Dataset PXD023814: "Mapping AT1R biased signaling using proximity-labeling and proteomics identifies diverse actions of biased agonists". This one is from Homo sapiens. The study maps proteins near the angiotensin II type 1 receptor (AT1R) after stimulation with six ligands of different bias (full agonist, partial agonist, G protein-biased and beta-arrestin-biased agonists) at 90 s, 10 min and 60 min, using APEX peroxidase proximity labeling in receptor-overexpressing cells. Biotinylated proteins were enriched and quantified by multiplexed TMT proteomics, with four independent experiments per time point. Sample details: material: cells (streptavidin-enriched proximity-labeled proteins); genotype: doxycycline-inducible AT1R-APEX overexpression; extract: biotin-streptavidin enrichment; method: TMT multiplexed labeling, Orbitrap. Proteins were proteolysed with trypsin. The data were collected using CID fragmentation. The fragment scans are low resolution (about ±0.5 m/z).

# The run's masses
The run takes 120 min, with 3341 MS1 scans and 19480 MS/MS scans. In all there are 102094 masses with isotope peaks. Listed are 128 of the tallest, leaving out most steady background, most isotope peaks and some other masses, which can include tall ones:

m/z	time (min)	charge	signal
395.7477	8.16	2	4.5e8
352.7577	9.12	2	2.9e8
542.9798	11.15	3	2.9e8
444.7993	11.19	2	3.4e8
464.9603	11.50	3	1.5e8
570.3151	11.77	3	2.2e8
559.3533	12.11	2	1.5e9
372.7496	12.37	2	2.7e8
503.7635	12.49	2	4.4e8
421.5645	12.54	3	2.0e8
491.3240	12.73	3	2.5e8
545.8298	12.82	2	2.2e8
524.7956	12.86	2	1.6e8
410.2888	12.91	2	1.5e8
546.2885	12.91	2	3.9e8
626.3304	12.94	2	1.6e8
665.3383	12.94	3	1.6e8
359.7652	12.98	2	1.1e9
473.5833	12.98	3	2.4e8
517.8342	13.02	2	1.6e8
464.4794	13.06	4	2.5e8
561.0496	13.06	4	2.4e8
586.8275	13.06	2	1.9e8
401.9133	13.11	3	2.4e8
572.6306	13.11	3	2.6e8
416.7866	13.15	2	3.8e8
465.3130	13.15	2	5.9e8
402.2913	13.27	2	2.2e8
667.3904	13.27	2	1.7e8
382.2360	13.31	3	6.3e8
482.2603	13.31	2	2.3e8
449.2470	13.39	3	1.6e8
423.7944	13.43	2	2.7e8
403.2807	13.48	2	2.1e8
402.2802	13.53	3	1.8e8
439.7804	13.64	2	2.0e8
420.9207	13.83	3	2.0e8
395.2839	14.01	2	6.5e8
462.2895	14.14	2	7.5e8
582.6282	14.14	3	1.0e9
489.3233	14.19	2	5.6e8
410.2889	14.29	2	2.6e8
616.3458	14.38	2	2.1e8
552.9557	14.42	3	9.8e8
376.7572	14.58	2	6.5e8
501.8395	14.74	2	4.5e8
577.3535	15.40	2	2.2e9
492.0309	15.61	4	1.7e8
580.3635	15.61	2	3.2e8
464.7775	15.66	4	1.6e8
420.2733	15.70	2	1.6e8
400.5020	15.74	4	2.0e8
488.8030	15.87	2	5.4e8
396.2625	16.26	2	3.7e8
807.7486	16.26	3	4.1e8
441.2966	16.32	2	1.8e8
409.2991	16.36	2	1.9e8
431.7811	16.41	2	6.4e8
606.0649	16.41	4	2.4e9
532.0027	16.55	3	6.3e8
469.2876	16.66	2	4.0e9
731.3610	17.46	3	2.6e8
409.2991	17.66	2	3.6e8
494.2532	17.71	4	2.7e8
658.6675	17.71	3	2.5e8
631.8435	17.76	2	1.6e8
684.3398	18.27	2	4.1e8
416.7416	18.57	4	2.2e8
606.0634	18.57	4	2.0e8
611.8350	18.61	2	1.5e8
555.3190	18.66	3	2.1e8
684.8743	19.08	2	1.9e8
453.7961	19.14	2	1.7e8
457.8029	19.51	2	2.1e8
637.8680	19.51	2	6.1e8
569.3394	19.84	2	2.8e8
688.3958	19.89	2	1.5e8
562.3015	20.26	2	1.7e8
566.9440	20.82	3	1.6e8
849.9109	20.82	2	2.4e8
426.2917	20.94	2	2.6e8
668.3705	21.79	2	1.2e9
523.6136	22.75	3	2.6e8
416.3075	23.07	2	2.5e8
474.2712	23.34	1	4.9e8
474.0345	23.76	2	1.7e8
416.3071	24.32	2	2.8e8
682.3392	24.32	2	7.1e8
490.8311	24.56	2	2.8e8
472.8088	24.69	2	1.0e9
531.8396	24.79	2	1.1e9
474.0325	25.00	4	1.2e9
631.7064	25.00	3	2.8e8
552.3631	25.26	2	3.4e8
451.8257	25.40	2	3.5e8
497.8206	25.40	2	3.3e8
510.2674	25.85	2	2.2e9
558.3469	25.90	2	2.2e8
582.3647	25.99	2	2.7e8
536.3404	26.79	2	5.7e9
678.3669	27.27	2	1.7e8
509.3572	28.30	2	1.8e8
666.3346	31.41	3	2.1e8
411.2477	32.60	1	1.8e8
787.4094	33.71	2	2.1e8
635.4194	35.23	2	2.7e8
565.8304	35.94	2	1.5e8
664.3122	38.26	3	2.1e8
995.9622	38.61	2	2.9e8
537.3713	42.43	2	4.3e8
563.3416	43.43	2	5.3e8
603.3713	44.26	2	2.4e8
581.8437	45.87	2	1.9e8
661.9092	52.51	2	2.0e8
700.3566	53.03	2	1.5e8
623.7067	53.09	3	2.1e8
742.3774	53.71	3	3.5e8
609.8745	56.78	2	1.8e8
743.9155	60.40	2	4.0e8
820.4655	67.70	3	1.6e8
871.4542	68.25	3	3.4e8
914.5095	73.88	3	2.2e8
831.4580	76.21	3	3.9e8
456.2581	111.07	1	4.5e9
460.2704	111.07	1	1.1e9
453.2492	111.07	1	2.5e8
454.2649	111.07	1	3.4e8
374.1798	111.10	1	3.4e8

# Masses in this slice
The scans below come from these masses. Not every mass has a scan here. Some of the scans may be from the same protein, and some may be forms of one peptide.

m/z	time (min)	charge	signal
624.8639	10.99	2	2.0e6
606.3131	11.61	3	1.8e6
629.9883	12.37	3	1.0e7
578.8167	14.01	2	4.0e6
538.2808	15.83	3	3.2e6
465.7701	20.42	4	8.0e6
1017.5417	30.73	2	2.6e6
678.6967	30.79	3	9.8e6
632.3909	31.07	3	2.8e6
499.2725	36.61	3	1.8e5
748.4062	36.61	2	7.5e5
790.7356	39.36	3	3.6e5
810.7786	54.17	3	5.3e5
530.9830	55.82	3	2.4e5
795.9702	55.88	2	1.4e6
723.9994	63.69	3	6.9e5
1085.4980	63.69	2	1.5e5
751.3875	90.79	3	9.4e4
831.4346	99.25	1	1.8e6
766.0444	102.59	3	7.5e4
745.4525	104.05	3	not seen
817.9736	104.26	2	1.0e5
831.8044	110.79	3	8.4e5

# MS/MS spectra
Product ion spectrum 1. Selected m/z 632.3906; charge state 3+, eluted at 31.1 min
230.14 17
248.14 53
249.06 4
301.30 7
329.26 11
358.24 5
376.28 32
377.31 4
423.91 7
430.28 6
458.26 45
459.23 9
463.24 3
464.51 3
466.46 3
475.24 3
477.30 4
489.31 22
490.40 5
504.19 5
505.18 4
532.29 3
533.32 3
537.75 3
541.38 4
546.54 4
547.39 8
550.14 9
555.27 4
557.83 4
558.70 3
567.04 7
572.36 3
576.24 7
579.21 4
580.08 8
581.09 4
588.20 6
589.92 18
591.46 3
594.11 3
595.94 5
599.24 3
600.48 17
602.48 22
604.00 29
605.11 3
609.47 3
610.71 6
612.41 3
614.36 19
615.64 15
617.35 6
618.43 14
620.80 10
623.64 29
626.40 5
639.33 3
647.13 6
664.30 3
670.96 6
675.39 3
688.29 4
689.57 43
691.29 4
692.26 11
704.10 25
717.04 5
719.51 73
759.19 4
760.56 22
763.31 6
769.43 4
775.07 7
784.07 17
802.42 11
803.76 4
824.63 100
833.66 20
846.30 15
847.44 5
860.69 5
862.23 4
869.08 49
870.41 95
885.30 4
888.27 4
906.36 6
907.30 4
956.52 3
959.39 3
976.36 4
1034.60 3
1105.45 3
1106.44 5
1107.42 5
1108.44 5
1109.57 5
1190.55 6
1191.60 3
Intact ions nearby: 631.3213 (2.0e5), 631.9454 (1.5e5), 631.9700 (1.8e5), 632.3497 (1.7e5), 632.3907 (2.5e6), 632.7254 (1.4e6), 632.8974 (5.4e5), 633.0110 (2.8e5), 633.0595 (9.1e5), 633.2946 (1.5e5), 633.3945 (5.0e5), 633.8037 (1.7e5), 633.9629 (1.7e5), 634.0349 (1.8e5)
Assignment: [TMT6plex]-AFQRDVFILLSK[TMT6plex] (about even, 50%); alternatively none of these (about even, 50%)
Annotated peaks: b1 at 301.30; y1 at 376.28; y1 isotope at 377.31; b2-18 at 430.28; y2 at 463.24; b8(2+) at 604.00; y4 at 689.57; b11(2+) at 760.56; y5 at 802.42

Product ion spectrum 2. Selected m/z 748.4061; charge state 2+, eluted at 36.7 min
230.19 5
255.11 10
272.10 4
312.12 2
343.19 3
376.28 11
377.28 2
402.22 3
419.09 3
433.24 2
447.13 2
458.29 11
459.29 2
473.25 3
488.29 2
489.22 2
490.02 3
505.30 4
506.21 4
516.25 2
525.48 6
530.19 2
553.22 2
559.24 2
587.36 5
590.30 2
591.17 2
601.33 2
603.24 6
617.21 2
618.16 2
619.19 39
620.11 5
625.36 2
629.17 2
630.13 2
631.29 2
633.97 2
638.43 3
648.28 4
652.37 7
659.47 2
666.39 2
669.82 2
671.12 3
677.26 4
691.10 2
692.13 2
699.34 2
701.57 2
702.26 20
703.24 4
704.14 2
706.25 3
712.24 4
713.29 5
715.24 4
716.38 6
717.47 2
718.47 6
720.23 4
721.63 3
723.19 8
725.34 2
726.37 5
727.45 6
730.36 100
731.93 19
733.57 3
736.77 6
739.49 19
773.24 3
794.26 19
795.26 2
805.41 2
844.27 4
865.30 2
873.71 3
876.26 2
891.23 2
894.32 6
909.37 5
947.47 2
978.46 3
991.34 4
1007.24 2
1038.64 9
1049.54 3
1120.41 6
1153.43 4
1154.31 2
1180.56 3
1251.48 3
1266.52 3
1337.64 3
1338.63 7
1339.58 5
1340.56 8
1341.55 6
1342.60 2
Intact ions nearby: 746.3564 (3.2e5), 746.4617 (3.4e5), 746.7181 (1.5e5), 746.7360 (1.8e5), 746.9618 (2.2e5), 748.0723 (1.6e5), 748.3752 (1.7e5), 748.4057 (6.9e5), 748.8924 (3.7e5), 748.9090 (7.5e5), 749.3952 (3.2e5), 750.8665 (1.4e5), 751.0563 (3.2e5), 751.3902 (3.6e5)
Assignment: [TMT6plex]-LDEDAAFEK[TMT6plex] (almost certain, 99%)
Annotated peaks: b1 at 343.19; y1 at 376.28; y1 isotope at 377.28; b2 at 458.29; b2 isotope at 459.29; y2 at 505.30; a3 at 559.24; b3 at 587.36; y3 at 652.37; b4 at 702.26; b4 isotope at 703.24; prec-18(2+) at 739.49; b5 at 773.24; y5 at 794.26; y5 isotope at 795.26; b6 at 844.27; y6 at 909.37; b7 at 991.34; y7 at 1038.64; b8 at 1120.41; y8 at 1153.43; y8 isotope at 1154.31

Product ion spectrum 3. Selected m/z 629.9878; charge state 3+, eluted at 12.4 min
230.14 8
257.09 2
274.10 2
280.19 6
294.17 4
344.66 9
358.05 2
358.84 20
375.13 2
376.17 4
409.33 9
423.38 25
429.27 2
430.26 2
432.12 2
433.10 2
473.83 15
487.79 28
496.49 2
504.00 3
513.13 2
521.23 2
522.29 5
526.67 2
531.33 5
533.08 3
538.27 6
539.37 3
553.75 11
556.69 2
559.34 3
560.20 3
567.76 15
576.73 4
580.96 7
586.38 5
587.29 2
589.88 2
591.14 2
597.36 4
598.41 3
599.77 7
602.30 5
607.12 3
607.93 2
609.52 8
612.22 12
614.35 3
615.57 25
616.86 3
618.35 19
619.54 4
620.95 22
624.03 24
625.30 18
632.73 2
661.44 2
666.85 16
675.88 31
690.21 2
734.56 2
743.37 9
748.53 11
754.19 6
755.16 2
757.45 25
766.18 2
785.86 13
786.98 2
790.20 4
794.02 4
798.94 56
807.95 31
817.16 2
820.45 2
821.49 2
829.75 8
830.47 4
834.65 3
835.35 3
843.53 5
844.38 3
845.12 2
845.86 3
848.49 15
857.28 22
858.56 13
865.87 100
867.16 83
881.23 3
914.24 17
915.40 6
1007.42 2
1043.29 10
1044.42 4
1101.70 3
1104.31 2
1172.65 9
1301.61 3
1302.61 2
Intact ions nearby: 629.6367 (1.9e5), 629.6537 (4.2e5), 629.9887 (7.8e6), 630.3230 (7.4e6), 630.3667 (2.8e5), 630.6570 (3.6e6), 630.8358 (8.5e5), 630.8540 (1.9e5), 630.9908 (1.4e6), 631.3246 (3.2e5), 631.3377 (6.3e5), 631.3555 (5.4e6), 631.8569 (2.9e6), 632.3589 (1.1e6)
Assignment: [TMT6plex]-K[TMT6plex]EEEC[Carbamidomethyl]ESYTVR (almost certain, 99%)
Annotated peaks: b2(2+) at 358.84; y3 at 375.13; b3(2+) at 423.38; b4(2+) at 487.79; y4-17 at 521.23; y8(2+) at 522.29; y4 at 538.27; b5(2+) at 567.76; y5 at 625.30; b7-18(2+) at 666.85; b7(2+) at 675.88; b8-18(2+) at 748.53; b8(2+) at 757.45; b9-18(2+) at 798.94; b9(2+) at 807.95; b10-18(2+) at 848.49; b10(2+) at 857.28; y7 at 914.24; y7 isotope at 915.40; y8 at 1043.29; y8 isotope at 1044.42; y9 at 1172.65; y10 at 1301.61; y10 isotope at 1302.61

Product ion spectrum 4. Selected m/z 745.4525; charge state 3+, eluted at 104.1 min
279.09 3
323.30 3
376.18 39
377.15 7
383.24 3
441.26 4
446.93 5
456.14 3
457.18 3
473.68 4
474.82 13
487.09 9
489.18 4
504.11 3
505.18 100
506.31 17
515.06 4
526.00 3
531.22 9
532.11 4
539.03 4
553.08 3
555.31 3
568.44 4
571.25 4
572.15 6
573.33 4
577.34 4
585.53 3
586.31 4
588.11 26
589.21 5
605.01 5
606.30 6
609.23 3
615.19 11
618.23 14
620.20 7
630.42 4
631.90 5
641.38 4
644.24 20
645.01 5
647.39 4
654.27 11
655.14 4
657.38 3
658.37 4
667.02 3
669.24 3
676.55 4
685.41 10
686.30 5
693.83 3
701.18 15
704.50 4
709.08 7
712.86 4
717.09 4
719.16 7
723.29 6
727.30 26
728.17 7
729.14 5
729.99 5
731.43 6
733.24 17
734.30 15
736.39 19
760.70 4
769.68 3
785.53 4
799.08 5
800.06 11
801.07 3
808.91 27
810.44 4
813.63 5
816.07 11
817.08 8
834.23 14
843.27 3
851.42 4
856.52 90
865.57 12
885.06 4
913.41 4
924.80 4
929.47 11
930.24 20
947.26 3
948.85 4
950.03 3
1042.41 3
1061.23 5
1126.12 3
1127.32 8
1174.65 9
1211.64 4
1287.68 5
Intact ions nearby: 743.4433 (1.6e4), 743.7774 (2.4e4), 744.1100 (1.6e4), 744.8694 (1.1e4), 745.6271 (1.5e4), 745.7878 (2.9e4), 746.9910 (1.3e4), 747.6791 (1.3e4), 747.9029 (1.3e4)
Assignment: [TMT6plex]-NLYLSQLIILDTLEK[TMT6plex] (almost certain, 99%)
Annotated peaks: y1 at 376.18; y1 isotope at 377.15; b2 at 457.18; y2-18 at 487.09; y2 at 505.18; y2 isotope at 506.31; b7(2+) or y7(2+) at 531.22; b8(2+) at 588.11; y3 at 618.23; b3 at 620.20; b9(2+) or y9(2+) at 644.24; b10(2+) or y4-18 at 701.18; b4 at 733.24; b12-18(2+) at 800.06; b12(2+) at 808.91; y5 at 834.23; b13-18(2+) at 856.52; b13(2+) at 865.57; y6-18 at 929.47; b8 at 1174.65; b9 at 1287.68

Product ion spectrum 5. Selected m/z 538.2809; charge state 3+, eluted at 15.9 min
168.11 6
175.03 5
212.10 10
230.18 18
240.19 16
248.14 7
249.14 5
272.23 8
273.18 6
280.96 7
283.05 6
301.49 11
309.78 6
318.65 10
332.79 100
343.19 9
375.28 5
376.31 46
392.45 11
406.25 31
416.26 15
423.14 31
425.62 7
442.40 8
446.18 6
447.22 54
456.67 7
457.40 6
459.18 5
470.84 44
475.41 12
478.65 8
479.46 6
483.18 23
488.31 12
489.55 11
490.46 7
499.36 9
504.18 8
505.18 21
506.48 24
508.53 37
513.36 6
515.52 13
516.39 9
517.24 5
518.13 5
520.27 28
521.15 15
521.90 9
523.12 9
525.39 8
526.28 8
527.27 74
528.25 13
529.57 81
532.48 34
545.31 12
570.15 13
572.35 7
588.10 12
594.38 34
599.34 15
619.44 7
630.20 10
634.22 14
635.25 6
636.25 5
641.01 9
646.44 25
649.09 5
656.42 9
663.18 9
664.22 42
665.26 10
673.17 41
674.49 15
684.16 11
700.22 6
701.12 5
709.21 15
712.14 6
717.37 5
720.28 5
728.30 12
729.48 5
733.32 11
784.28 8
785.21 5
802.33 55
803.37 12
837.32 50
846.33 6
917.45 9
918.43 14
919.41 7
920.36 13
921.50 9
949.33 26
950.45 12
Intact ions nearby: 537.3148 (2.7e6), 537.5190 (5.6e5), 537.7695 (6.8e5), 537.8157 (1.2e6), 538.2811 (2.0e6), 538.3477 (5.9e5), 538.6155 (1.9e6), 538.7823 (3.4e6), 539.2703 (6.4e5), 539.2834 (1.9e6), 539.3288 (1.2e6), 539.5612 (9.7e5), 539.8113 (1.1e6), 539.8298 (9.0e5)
Assignment: [TMT6plex]-APEHFEQEQLR (almost certain, 99%)
Annotated peaks: y1 at 175.03; b4(2+) at 332.79; b5(2+) at 406.25; y3 at 416.26; b6(2+) at 470.84; y7(2+) at 475.41; b3 at 527.27; b3 isotope at 528.25; prec-18(3+) at 532.48; y4 at 545.31; b8(2+) or y9-18(2+) at 599.34; b9(2+) at 663.18; b4 at 664.22; b4 isotope at 665.26; y5 at 673.17; y6 at 802.33; y6 isotope at 803.37; y7 at 949.33; y7 isotope at 950.45

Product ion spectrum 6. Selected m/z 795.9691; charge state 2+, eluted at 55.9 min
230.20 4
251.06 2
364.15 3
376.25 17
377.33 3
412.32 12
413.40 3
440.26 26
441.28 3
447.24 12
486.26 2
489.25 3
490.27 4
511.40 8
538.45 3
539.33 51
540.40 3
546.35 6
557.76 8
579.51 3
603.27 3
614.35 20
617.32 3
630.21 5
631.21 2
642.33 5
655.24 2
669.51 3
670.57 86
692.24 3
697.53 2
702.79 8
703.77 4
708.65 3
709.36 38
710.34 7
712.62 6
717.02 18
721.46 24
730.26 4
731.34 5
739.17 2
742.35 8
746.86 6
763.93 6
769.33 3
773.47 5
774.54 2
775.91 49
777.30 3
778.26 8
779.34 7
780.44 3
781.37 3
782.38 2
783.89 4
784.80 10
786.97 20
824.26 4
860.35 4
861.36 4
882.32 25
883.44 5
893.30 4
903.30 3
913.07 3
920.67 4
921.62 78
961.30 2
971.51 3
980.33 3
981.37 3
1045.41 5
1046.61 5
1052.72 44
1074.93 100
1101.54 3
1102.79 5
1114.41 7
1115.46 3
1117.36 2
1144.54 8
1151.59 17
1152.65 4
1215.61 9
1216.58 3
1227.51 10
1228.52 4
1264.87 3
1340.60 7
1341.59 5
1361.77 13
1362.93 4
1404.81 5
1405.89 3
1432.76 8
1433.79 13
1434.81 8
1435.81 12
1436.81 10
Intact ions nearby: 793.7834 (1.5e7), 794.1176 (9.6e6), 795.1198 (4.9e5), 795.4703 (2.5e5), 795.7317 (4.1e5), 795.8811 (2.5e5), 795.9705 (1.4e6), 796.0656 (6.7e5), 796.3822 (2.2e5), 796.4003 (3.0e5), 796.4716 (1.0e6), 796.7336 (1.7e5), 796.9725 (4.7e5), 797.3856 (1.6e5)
Assignment: [TMT6plex]-PIVMPDYVAK[TMT6plex] (almost certain, 99%)
Annotated peaks: y1 at 376.25; y1 isotope at 377.33; a2 at 412.32; b2 at 440.26; b2 isotope at 441.28; y2 at 447.24; a3 at 511.40; b3 at 539.33; b3 isotope at 540.40; y3 at 546.35; a4 at 642.33; b4 at 670.57; y4 at 709.36; y4 isotope at 710.34; prec-18(2+) at 786.97; b6 at 882.32; b6 isotope at 883.44; y6 at 921.62; y7 at 1052.72; b8 at 1144.54; y8 at 1151.59; y8 isotope at 1152.65; b9 at 1215.61; b9 isotope at 1216.58

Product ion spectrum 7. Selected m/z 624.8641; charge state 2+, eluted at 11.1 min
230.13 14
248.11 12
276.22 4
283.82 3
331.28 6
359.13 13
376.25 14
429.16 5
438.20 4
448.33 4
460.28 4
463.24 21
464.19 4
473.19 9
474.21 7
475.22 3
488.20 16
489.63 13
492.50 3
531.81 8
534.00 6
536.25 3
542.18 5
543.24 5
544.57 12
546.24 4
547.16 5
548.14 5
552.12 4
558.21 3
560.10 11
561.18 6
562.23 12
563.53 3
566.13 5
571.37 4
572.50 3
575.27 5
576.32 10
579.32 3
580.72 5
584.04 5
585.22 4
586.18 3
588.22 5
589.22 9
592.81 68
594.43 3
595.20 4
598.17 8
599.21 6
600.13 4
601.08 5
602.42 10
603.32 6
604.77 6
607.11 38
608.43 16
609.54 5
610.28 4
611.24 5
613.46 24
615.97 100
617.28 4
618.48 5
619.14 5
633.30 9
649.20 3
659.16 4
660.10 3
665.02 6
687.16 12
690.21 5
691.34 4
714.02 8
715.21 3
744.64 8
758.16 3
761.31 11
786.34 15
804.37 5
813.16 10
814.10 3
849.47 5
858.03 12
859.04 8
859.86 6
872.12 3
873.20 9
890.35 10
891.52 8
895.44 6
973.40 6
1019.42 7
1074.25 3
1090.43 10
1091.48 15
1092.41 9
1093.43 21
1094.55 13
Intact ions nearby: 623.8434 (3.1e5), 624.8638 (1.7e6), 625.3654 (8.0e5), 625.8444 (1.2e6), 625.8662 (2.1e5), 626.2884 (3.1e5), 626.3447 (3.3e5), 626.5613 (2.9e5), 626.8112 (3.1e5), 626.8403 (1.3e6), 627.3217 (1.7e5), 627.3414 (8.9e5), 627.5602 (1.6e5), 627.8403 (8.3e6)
Assignment: [TMT6plex]-EEQAVSK[TMT6plex] (almost certain, 98%)
Annotated peaks: a1 at 331.28; b1 at 359.13; y1 at 376.25; a2 at 460.28; y2 at 463.24; y2 isotope at 464.19; b2 at 488.20; y3 at 562.23; a3 at 588.22; b3-18 at 598.17; prec-18(2+) at 615.97; y4 at 633.30; b4 at 687.16; y5 at 761.31; b5 at 786.34; b6 at 873.20; y6 at 890.35

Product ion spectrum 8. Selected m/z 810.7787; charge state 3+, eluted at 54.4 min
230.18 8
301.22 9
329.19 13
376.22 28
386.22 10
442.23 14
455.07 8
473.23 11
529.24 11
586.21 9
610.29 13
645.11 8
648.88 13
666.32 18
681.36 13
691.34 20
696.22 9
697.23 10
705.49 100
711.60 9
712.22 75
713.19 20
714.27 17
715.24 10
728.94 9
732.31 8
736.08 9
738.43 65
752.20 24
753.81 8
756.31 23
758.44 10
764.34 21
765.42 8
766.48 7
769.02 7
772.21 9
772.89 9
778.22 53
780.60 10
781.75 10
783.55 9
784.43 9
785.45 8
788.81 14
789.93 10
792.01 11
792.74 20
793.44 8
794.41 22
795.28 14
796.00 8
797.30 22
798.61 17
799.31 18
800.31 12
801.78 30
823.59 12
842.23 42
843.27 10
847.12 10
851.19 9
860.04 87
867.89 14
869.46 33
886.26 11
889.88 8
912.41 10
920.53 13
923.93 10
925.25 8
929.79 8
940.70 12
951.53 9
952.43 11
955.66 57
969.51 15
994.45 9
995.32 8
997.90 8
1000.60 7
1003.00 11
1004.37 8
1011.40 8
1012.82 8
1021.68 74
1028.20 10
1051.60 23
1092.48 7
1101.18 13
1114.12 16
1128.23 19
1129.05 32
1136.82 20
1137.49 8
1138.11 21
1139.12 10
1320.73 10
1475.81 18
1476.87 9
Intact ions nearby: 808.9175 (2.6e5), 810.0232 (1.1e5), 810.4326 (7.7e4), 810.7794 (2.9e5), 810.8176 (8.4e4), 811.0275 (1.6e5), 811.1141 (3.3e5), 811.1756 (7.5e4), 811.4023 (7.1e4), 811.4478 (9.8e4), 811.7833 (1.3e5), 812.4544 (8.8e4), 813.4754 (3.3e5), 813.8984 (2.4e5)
Assignment: [TMT6plex]-VISGQQLPK[TMT6plex]PPDSMFGDR (almost certain, 99%)
Annotated peaks: a1 at 301.22; b1 or y3-18 at 329.19; b2 at 442.23; b3 at 529.24; b9(2+) at 705.49; y6 at 712.22; y6 isotope at 713.19; y11(2+) at 738.43; b12(2+) at 860.04; y15(2+) at 951.53; b7 at 955.66; y9-17 at 1004.37; y9 at 1021.68; y17(2+) at 1051.60; b17(2+) at 1129.05; y11 at 1475.81; y11 isotope at 1476.87

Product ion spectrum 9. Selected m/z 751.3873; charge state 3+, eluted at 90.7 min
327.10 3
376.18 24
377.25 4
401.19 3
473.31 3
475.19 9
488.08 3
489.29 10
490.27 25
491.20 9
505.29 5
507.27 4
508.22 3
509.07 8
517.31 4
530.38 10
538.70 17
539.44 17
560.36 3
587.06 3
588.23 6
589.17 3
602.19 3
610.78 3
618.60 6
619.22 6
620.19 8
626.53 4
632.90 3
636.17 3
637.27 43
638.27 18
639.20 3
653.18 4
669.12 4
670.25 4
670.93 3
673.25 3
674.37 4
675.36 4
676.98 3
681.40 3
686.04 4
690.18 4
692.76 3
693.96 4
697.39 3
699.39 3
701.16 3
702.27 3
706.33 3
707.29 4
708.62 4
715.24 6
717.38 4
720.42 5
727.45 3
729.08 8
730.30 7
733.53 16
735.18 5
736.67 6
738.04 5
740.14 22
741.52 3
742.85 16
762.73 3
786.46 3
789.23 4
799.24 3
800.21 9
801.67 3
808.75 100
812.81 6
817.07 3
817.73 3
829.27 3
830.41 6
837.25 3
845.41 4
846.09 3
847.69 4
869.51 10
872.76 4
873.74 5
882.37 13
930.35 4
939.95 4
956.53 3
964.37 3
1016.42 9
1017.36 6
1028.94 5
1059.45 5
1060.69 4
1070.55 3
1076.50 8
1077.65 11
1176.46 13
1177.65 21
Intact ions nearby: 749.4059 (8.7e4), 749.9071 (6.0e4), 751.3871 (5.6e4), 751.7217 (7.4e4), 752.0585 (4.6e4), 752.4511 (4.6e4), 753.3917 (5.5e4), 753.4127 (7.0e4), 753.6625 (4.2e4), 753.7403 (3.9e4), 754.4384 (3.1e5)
Assignment: [TMT6plex]-IYFTDFC[Carbamidomethyl]PDNLFNK[TMT6plex] (almost certain, 99%)
Annotated peaks: y1 at 376.18; y1 isotope at 377.25; y2 at 490.27; y2 isotope at 491.20; y7(2+) at 538.70; y3 at 637.27; y3 isotope at 638.27; b10-18(2+) at 742.85; y11(2+) at 800.21; b11(2+) at 808.75; b5 at 869.51; b12(2+) at 882.37; b6 at 1016.42; b6 isotope at 1017.36; y7 at 1076.50; b7 at 1176.46

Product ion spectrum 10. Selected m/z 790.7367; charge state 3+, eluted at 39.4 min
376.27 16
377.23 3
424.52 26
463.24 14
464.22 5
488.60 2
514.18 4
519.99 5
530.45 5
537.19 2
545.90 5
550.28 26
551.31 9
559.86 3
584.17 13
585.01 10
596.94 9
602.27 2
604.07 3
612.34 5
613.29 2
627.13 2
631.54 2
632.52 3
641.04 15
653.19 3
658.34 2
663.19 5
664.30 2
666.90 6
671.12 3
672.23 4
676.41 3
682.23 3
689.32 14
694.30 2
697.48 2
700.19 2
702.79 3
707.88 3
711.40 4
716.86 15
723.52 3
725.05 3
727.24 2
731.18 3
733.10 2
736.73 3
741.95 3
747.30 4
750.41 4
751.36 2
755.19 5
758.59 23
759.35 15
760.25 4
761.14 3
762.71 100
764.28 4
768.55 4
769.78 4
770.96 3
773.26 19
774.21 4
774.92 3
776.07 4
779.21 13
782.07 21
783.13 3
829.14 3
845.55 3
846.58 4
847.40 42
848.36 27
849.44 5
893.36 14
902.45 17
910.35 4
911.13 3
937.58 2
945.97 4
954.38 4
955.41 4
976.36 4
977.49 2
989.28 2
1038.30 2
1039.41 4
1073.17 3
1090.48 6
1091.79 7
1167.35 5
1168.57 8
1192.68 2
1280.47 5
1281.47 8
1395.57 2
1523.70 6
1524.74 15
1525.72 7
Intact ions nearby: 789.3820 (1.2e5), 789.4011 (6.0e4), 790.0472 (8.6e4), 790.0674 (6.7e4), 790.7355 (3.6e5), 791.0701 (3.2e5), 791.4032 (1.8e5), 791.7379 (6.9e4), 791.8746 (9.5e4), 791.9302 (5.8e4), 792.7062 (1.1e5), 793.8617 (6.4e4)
Assignment: [TMT6plex]-EYMEQQEINEPSLSSK[TMT6plex] (almost certain, 99%)
Annotated peaks: y1 at 376.27; y1 isotope at 377.23; y6(2+) at 424.52; y2 at 463.24; y2 isotope at 464.22; y8(2+) at 545.90; y3 at 550.28; y3 isotope at 551.31; b7(2+) at 584.17; y9(2+) at 602.27; b8(2+) at 641.04; b3 at 653.19; y10(2+) at 666.90; y5 at 750.41; y5 isotope at 751.36; b10(2+) at 762.71; b4-18 at 764.28; y6 at 847.40; y6 isotope at 848.36; b5-17 at 893.36; b5 at 910.35; b14(2+) at 954.38; y8 at 1090.48; b8 at 1280.47; b10 at 1523.70

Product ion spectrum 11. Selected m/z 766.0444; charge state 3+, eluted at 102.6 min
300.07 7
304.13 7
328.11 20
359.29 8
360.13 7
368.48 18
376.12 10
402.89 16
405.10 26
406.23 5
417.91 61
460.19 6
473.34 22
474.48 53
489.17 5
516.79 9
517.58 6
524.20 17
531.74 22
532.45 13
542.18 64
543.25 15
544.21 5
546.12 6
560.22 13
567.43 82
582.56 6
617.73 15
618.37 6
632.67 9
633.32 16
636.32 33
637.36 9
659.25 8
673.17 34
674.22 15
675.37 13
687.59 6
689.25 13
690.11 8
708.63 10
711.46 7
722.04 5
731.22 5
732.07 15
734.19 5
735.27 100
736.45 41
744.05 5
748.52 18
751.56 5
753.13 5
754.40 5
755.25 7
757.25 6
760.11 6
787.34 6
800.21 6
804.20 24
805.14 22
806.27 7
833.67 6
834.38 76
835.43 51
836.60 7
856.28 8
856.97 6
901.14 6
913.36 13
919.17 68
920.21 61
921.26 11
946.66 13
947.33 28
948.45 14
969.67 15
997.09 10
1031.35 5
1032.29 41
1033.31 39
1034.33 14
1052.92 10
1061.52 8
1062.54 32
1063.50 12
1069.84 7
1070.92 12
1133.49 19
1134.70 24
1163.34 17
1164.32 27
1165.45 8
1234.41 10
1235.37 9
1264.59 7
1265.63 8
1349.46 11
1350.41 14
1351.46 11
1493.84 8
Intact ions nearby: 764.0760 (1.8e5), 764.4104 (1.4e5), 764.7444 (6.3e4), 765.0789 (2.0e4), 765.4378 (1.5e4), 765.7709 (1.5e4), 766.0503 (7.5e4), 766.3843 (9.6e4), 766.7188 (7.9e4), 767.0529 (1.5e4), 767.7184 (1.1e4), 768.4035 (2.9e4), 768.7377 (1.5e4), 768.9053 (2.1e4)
Assignment: [TMT6plex]-TGTFVVIDAMLDMMHTER (highly likely, 90%)
Annotated peaks: y2 at 304.13; y3 at 405.10; y3 isotope at 406.23; y7(2+) at 460.19; b3 at 489.17; y8(2+) at 516.79; y4-18 at 524.20; y4 at 542.18; y4 isotope at 543.25; b9(2+) at 567.43; y10(2+) at 617.73; b10(2+) at 632.67; b4 at 636.32; b4 isotope at 637.36; y5 at 673.17; y5 isotope at 674.22; b11(2+) at 689.25; y12(2+) at 732.07; b5 at 735.27; b5 isotope at 736.45; y6 at 804.20; b6 at 834.38; b6 isotope at 835.43; y7-18 at 901.14; y7 at 919.17; b7 at 947.33; b7 isotope at 948.45; b16(2+) at 997.09; y8 at 1032.29; b17(2+) at 1061.52; b8 at 1062.54; b8 isotope at 1063.50; b9 at 1133.49; y9 at 1163.34; y10 at 1234.41; y10 isotope at 1235.37; b10 at 1264.59; y11 at 1349.46

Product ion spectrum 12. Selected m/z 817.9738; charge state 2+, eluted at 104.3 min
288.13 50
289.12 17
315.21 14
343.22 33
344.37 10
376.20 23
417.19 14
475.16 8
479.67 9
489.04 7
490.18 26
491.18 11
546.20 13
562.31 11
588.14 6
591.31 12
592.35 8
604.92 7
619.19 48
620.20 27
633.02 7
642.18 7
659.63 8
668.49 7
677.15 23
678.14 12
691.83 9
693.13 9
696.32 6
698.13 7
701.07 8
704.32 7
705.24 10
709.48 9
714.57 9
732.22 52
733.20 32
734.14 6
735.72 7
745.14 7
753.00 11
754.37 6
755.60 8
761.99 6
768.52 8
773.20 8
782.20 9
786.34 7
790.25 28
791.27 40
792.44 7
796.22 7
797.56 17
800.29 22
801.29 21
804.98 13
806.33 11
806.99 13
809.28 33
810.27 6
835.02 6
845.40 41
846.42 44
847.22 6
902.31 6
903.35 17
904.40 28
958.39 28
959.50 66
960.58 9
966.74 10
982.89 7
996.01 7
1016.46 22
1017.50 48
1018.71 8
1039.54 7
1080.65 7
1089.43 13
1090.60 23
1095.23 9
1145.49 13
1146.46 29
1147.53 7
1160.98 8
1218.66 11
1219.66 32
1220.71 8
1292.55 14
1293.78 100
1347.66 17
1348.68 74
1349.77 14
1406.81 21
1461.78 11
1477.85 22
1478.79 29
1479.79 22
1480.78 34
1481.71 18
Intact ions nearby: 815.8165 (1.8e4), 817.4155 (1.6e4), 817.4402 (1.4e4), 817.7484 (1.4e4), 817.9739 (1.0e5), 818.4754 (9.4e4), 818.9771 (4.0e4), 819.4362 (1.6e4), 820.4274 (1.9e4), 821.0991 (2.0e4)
Assignment: [TMT6plex]-LFELILMEEIR (almost certain, 99%)
Annotated peaks: y2 at 288.13; a1 at 315.21; b1 at 343.22; y3 at 417.19; b2 at 490.18; b2 isotope at 491.18; y4 at 546.20; a3 at 591.31; b3 at 619.19; y5 at 677.15; y5 isotope at 678.14; a4 at 704.32; b4 at 732.22; b4 isotope at 733.20; y6-17 at 773.20; y6 at 790.25; prec-18(2+) at 809.28; b5 at 845.40; y7 at 903.35; b6 at 958.39; y8 at 1016.46; b7 at 1089.43; y9 at 1145.49; b8 at 1218.66; y10 at 1292.55; b9 at 1347.66

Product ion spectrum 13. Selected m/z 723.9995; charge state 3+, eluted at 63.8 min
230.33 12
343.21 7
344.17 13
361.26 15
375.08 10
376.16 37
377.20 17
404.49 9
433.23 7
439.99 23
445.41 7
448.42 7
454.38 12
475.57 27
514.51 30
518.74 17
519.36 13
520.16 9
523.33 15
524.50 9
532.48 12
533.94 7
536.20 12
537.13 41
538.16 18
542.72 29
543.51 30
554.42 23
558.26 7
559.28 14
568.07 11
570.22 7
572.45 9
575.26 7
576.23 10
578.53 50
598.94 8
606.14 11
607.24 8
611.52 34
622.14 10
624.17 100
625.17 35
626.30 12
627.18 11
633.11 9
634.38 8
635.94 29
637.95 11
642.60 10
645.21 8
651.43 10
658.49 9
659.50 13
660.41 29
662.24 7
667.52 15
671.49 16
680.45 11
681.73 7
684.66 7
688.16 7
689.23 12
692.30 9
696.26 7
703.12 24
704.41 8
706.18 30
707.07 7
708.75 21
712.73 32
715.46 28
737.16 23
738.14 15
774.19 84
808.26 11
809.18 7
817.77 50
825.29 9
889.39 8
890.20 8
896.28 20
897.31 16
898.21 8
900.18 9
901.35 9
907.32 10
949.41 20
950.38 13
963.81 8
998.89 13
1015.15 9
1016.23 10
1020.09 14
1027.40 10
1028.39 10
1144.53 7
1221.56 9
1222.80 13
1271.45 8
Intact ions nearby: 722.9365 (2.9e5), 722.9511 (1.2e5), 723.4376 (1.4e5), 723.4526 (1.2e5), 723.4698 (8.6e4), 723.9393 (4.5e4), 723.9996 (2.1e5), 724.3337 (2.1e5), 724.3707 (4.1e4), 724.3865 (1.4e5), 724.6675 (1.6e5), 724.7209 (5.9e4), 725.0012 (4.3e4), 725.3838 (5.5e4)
Assignment: [TMT6plex]-MSYLTAMGADYLSC[Carbamidomethyl]DSR (almost certain, 99%)
Annotated peaks: b1 at 361.26; b2 at 448.42; b8-18(2+) at 533.94; y4 at 537.13; y4 isotope at 538.16; b8(2+) at 542.72; y10(2+) at 572.45; b9(2+) at 578.53; y5-18 at 606.14; b3 at 611.52; y5 at 624.17; y5 isotope at 625.17; b10(2+) at 635.94; y11(2+) at 637.95; a4 at 696.26; y6 at 737.16; b12(2+) at 774.19; b13(2+) at 817.77; b5 at 825.29; b6 or y16-18(2+) at 896.28; y7 at 900.18; y8 at 1015.15; b7 at 1027.40

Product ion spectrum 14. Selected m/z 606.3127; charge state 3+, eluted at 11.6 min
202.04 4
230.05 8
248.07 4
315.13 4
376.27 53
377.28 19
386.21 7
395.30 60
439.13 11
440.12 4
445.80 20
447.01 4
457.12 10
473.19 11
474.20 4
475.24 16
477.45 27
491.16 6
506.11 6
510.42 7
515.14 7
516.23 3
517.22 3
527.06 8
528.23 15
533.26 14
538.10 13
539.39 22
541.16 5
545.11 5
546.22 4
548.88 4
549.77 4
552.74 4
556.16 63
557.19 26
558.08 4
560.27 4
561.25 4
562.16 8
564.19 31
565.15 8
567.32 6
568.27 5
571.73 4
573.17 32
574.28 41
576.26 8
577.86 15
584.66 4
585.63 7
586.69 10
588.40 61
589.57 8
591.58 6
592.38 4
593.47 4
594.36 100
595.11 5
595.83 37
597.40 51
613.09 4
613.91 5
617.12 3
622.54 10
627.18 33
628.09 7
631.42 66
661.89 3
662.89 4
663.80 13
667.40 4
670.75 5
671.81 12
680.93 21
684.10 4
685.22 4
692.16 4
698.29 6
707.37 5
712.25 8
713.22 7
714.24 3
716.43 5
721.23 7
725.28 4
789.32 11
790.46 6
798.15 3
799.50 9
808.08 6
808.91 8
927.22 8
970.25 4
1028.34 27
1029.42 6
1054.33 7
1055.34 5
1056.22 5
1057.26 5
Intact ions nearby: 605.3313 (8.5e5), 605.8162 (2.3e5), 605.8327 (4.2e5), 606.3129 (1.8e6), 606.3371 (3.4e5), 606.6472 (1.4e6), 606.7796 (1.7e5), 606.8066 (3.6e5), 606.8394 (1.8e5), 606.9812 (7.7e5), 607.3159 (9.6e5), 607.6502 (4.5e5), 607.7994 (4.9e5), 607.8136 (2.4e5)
Assignment: SNPSAVAGNETPGASTK[TMT6plex] (almost certain, 99%)
Annotated peaks: b2 at 202.04; y1 at 376.27; y1 isotope at 377.28; y6(2+) at 395.30; b5-18 at 439.13; y7(2+) at 445.80; b5 at 457.12; b6-18 at 538.10; b6 at 556.16; b6 isotope at 557.19; y3 at 564.19; y3 isotope at 565.15; y9(2+) at 567.32; y10-18(2+) at 586.69; y10(2+) at 595.83; b7 or b14(2+) at 627.18; y11(2+) at 631.42; y12-18(2+) at 671.81; y12(2+) at 680.93; b16-18(2+) at 712.25; y13(2+) at 716.43; y6 at 789.32; y6 isotope at 790.46; y15-18(2+) at 799.50; b11 at 1028.34; b11 isotope at 1029.42

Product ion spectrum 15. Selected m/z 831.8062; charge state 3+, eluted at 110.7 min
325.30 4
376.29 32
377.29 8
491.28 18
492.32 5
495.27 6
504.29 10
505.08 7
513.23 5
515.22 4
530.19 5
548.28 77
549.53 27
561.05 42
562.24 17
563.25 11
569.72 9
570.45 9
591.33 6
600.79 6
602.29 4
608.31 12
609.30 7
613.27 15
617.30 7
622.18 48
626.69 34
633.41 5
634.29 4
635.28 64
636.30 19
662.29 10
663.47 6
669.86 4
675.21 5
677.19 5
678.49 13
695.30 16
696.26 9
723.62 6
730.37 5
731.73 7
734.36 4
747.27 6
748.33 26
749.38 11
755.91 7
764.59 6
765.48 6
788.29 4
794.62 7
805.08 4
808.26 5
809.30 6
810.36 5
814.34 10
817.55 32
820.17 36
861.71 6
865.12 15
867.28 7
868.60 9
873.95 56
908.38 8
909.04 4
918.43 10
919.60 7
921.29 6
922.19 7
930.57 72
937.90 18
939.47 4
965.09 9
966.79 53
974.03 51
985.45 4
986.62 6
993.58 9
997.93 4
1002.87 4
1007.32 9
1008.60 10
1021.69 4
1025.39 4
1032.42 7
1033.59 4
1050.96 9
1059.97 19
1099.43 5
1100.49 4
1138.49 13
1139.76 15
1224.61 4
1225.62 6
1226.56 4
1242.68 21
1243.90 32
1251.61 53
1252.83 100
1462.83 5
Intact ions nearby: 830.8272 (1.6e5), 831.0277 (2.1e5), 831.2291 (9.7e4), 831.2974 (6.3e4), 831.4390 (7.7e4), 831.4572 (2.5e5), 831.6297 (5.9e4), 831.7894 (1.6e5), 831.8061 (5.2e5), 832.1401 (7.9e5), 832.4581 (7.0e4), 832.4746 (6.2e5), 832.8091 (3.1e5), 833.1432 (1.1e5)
Assignment: [TMT6plex]-FDGIFESLLPINGLLSGDK[TMT6plex] (almost certain, 99%)
Annotated peaks: y1 at 376.29; y2 at 491.28; y3 at 548.28; b8(2+) at 569.72; y10-17(2+) or y10-18(2+) at 613.27; y10(2+) at 622.18; b9(2+) at 626.69; y4 at 635.28; y4 isotope at 636.30; b4 at 662.29; y11(2+) at 678.49; y5-18 at 730.37; y5 at 748.33; y5 isotope at 749.38; b5 at 809.30; b14(2+) at 873.95; y7 at 918.43; y7 isotope at 919.60; b16(2+) at 974.03; b7 at 1025.39; b18(2+) at 1059.97; b8 at 1138.49; y10-17 at 1225.62; y10-17 isotope at 1226.56; y10 at 1242.68; b9 at 1251.61

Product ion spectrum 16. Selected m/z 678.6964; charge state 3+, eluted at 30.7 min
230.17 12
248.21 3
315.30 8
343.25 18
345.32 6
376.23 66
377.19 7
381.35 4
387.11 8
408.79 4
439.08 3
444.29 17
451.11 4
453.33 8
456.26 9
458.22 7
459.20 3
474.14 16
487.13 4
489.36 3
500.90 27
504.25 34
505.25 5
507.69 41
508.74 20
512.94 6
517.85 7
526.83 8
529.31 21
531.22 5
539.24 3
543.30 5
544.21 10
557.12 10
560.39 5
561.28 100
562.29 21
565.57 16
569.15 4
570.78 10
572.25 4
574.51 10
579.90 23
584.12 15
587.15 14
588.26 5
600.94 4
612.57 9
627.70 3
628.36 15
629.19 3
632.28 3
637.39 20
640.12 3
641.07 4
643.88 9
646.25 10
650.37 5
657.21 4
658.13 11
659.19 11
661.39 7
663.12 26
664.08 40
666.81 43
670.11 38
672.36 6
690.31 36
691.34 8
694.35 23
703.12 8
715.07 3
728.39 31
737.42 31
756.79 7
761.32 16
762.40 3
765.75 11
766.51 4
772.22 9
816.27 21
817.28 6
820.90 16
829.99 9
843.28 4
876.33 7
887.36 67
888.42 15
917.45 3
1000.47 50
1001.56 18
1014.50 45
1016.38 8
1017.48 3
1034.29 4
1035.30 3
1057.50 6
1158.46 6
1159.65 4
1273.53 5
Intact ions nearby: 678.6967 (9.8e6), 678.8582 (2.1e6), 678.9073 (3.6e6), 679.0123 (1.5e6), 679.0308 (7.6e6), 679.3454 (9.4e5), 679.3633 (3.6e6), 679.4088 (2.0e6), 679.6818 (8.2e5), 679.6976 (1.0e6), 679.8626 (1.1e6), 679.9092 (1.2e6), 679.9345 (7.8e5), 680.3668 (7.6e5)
Assignment: [TMT6plex]-TEQDLALGTDAEGQK[TMT6plex] (almost certain, 99%)
Annotated peaks: y1 at 376.23; y1 isotope at 377.19; b6(2+) at 444.29; y7(2+) at 489.36; b7(2+) at 500.90; y2 at 504.25; y2 isotope at 505.25; y8(2+) at 517.85; b8(2+) at 529.31; y3-18 at 543.30; y3-17 at 544.21; y3 at 561.28; y3 isotope at 562.29; b9-18(2+) at 570.78; y9(2+) at 574.51; b9(2+) at 579.90; b10-18(2+) at 628.36; b10(2+) at 637.39; b11-18(2+) at 664.08; y11(2+) at 666.81; y4-18 at 672.36; y4 at 690.31; y4 isotope at 691.34; b12-18(2+) at 728.39; b12(2+) at 737.42; y5 at 761.32; y5 isotope at 762.40; b13(2+) at 765.75; b5 at 816.27; b5 isotope at 817.28; b14-18(2+) at 820.90; b14(2+) at 829.99; y6 at 876.33; b6 at 887.36; b6 isotope at 888.42; b7 at 1000.47; b7 isotope at 1001.56; b8 at 1057.50; b9 at 1158.46; b9 isotope at 1159.65; b10 at 1273.53

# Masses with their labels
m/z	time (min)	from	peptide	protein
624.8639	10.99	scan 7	[TMT6plex]-EEQAVSK[TMT6plex]	ANK2 (or a close relative)
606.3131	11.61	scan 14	SNPSAVAGNETPGASTK[TMT6plex]	TJP2
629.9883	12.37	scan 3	[TMT6plex]-K[TMT6plex]EEEC[Carbamidomethyl]ESYTVR	PTPRA
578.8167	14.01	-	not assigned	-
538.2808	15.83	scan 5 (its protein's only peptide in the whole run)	[TMT6plex]-APEHFEQEQLR	GPRIN3 (rests on one peptide)
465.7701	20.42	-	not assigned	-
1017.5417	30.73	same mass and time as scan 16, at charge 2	[TMT6plex]-TEQDLALGTDAEGQK[TMT6plex]	STXBP3
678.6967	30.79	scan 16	[TMT6plex]-TEQDLALGTDAEGQK[TMT6plex]	STXBP3
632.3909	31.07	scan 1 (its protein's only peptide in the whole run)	[TMT6plex]-AFQRDVFILLSK[TMT6plex] (uncertain)	TSHR, if the peptide is right (rests on one peptide)
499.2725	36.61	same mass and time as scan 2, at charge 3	[TMT6plex]-LDEDAAFEK[TMT6plex]	ANK2
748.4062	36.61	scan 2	[TMT6plex]-LDEDAAFEK[TMT6plex]	ANK2
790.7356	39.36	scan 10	[TMT6plex]-EYMEQQEINEPSLSSK[TMT6plex]	MARVELD2
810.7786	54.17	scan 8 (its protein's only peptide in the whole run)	[TMT6plex]-VISGQQLPK[TMT6plex]PPDSMFGDR	PLCH1 (rests on one peptide)
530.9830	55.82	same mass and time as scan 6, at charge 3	[TMT6plex]-PIVMPDYVAK[TMT6plex]	MARVELD2
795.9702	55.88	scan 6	[TMT6plex]-PIVMPDYVAK[TMT6plex]	MARVELD2
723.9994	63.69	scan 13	[TMT6plex]-MSYLTAMGADYLSC[Carbamidomethyl]DSR	TJP2
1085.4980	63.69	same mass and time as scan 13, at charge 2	[TMT6plex]-MSYLTAMGADYLSC[Carbamidomethyl]DSR	TJP2
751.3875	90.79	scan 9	[TMT6plex]-IYFTDFC[Carbamidomethyl]PDNLFNK[TMT6plex]	STXBP3
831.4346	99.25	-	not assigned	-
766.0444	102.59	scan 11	[TMT6plex]-TGTFVVIDAMLDMMHTER	PTPRA
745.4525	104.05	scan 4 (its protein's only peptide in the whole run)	[TMT6plex]-NLYLSQLIILDTLEK[TMT6plex]	NF1 (rests on one peptide)
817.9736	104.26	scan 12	[TMT6plex]-LFELILMEEIR	AKT2 (or a close relative)
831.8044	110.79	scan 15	[TMT6plex]-FDGIFESLLPINGLLSGDK[TMT6plex]	EPS15L1

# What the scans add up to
- Scans 2 and 7: 2 peptides of Ankyrin-2 (ANK2, Q01484). These scans cover residues 3695-3701 and 3862-3870 of its 3957 residues. 1 of the peptides could also come from a close relative.
- Scans 3 and 11: 2 peptides of Receptor-type tyrosine-protein phosphatase alpha (PTPRA, P18433). These scans cover residues 449-466 and 664-674 of its 802 residues.
- Scans 6 and 10: 2 peptides of MARVEL domain-containing protein 2 (MARVELD2, Q8N4S9). These scans cover residues 376-391 and 436-445 of its 558 residues.
- Scans 9 and 16: 2 peptides of Syntaxin-binding protein 3 (STXBP3, O00186). These scans cover residues 108-121 and 368-382 of its 592 residues.
- Scans 13 and 14: 2 peptides of Tight junction protein 2 (TJP2, Q9UDY2). These scans cover residues 901-917 and 1017-1033 of its 1190 residues.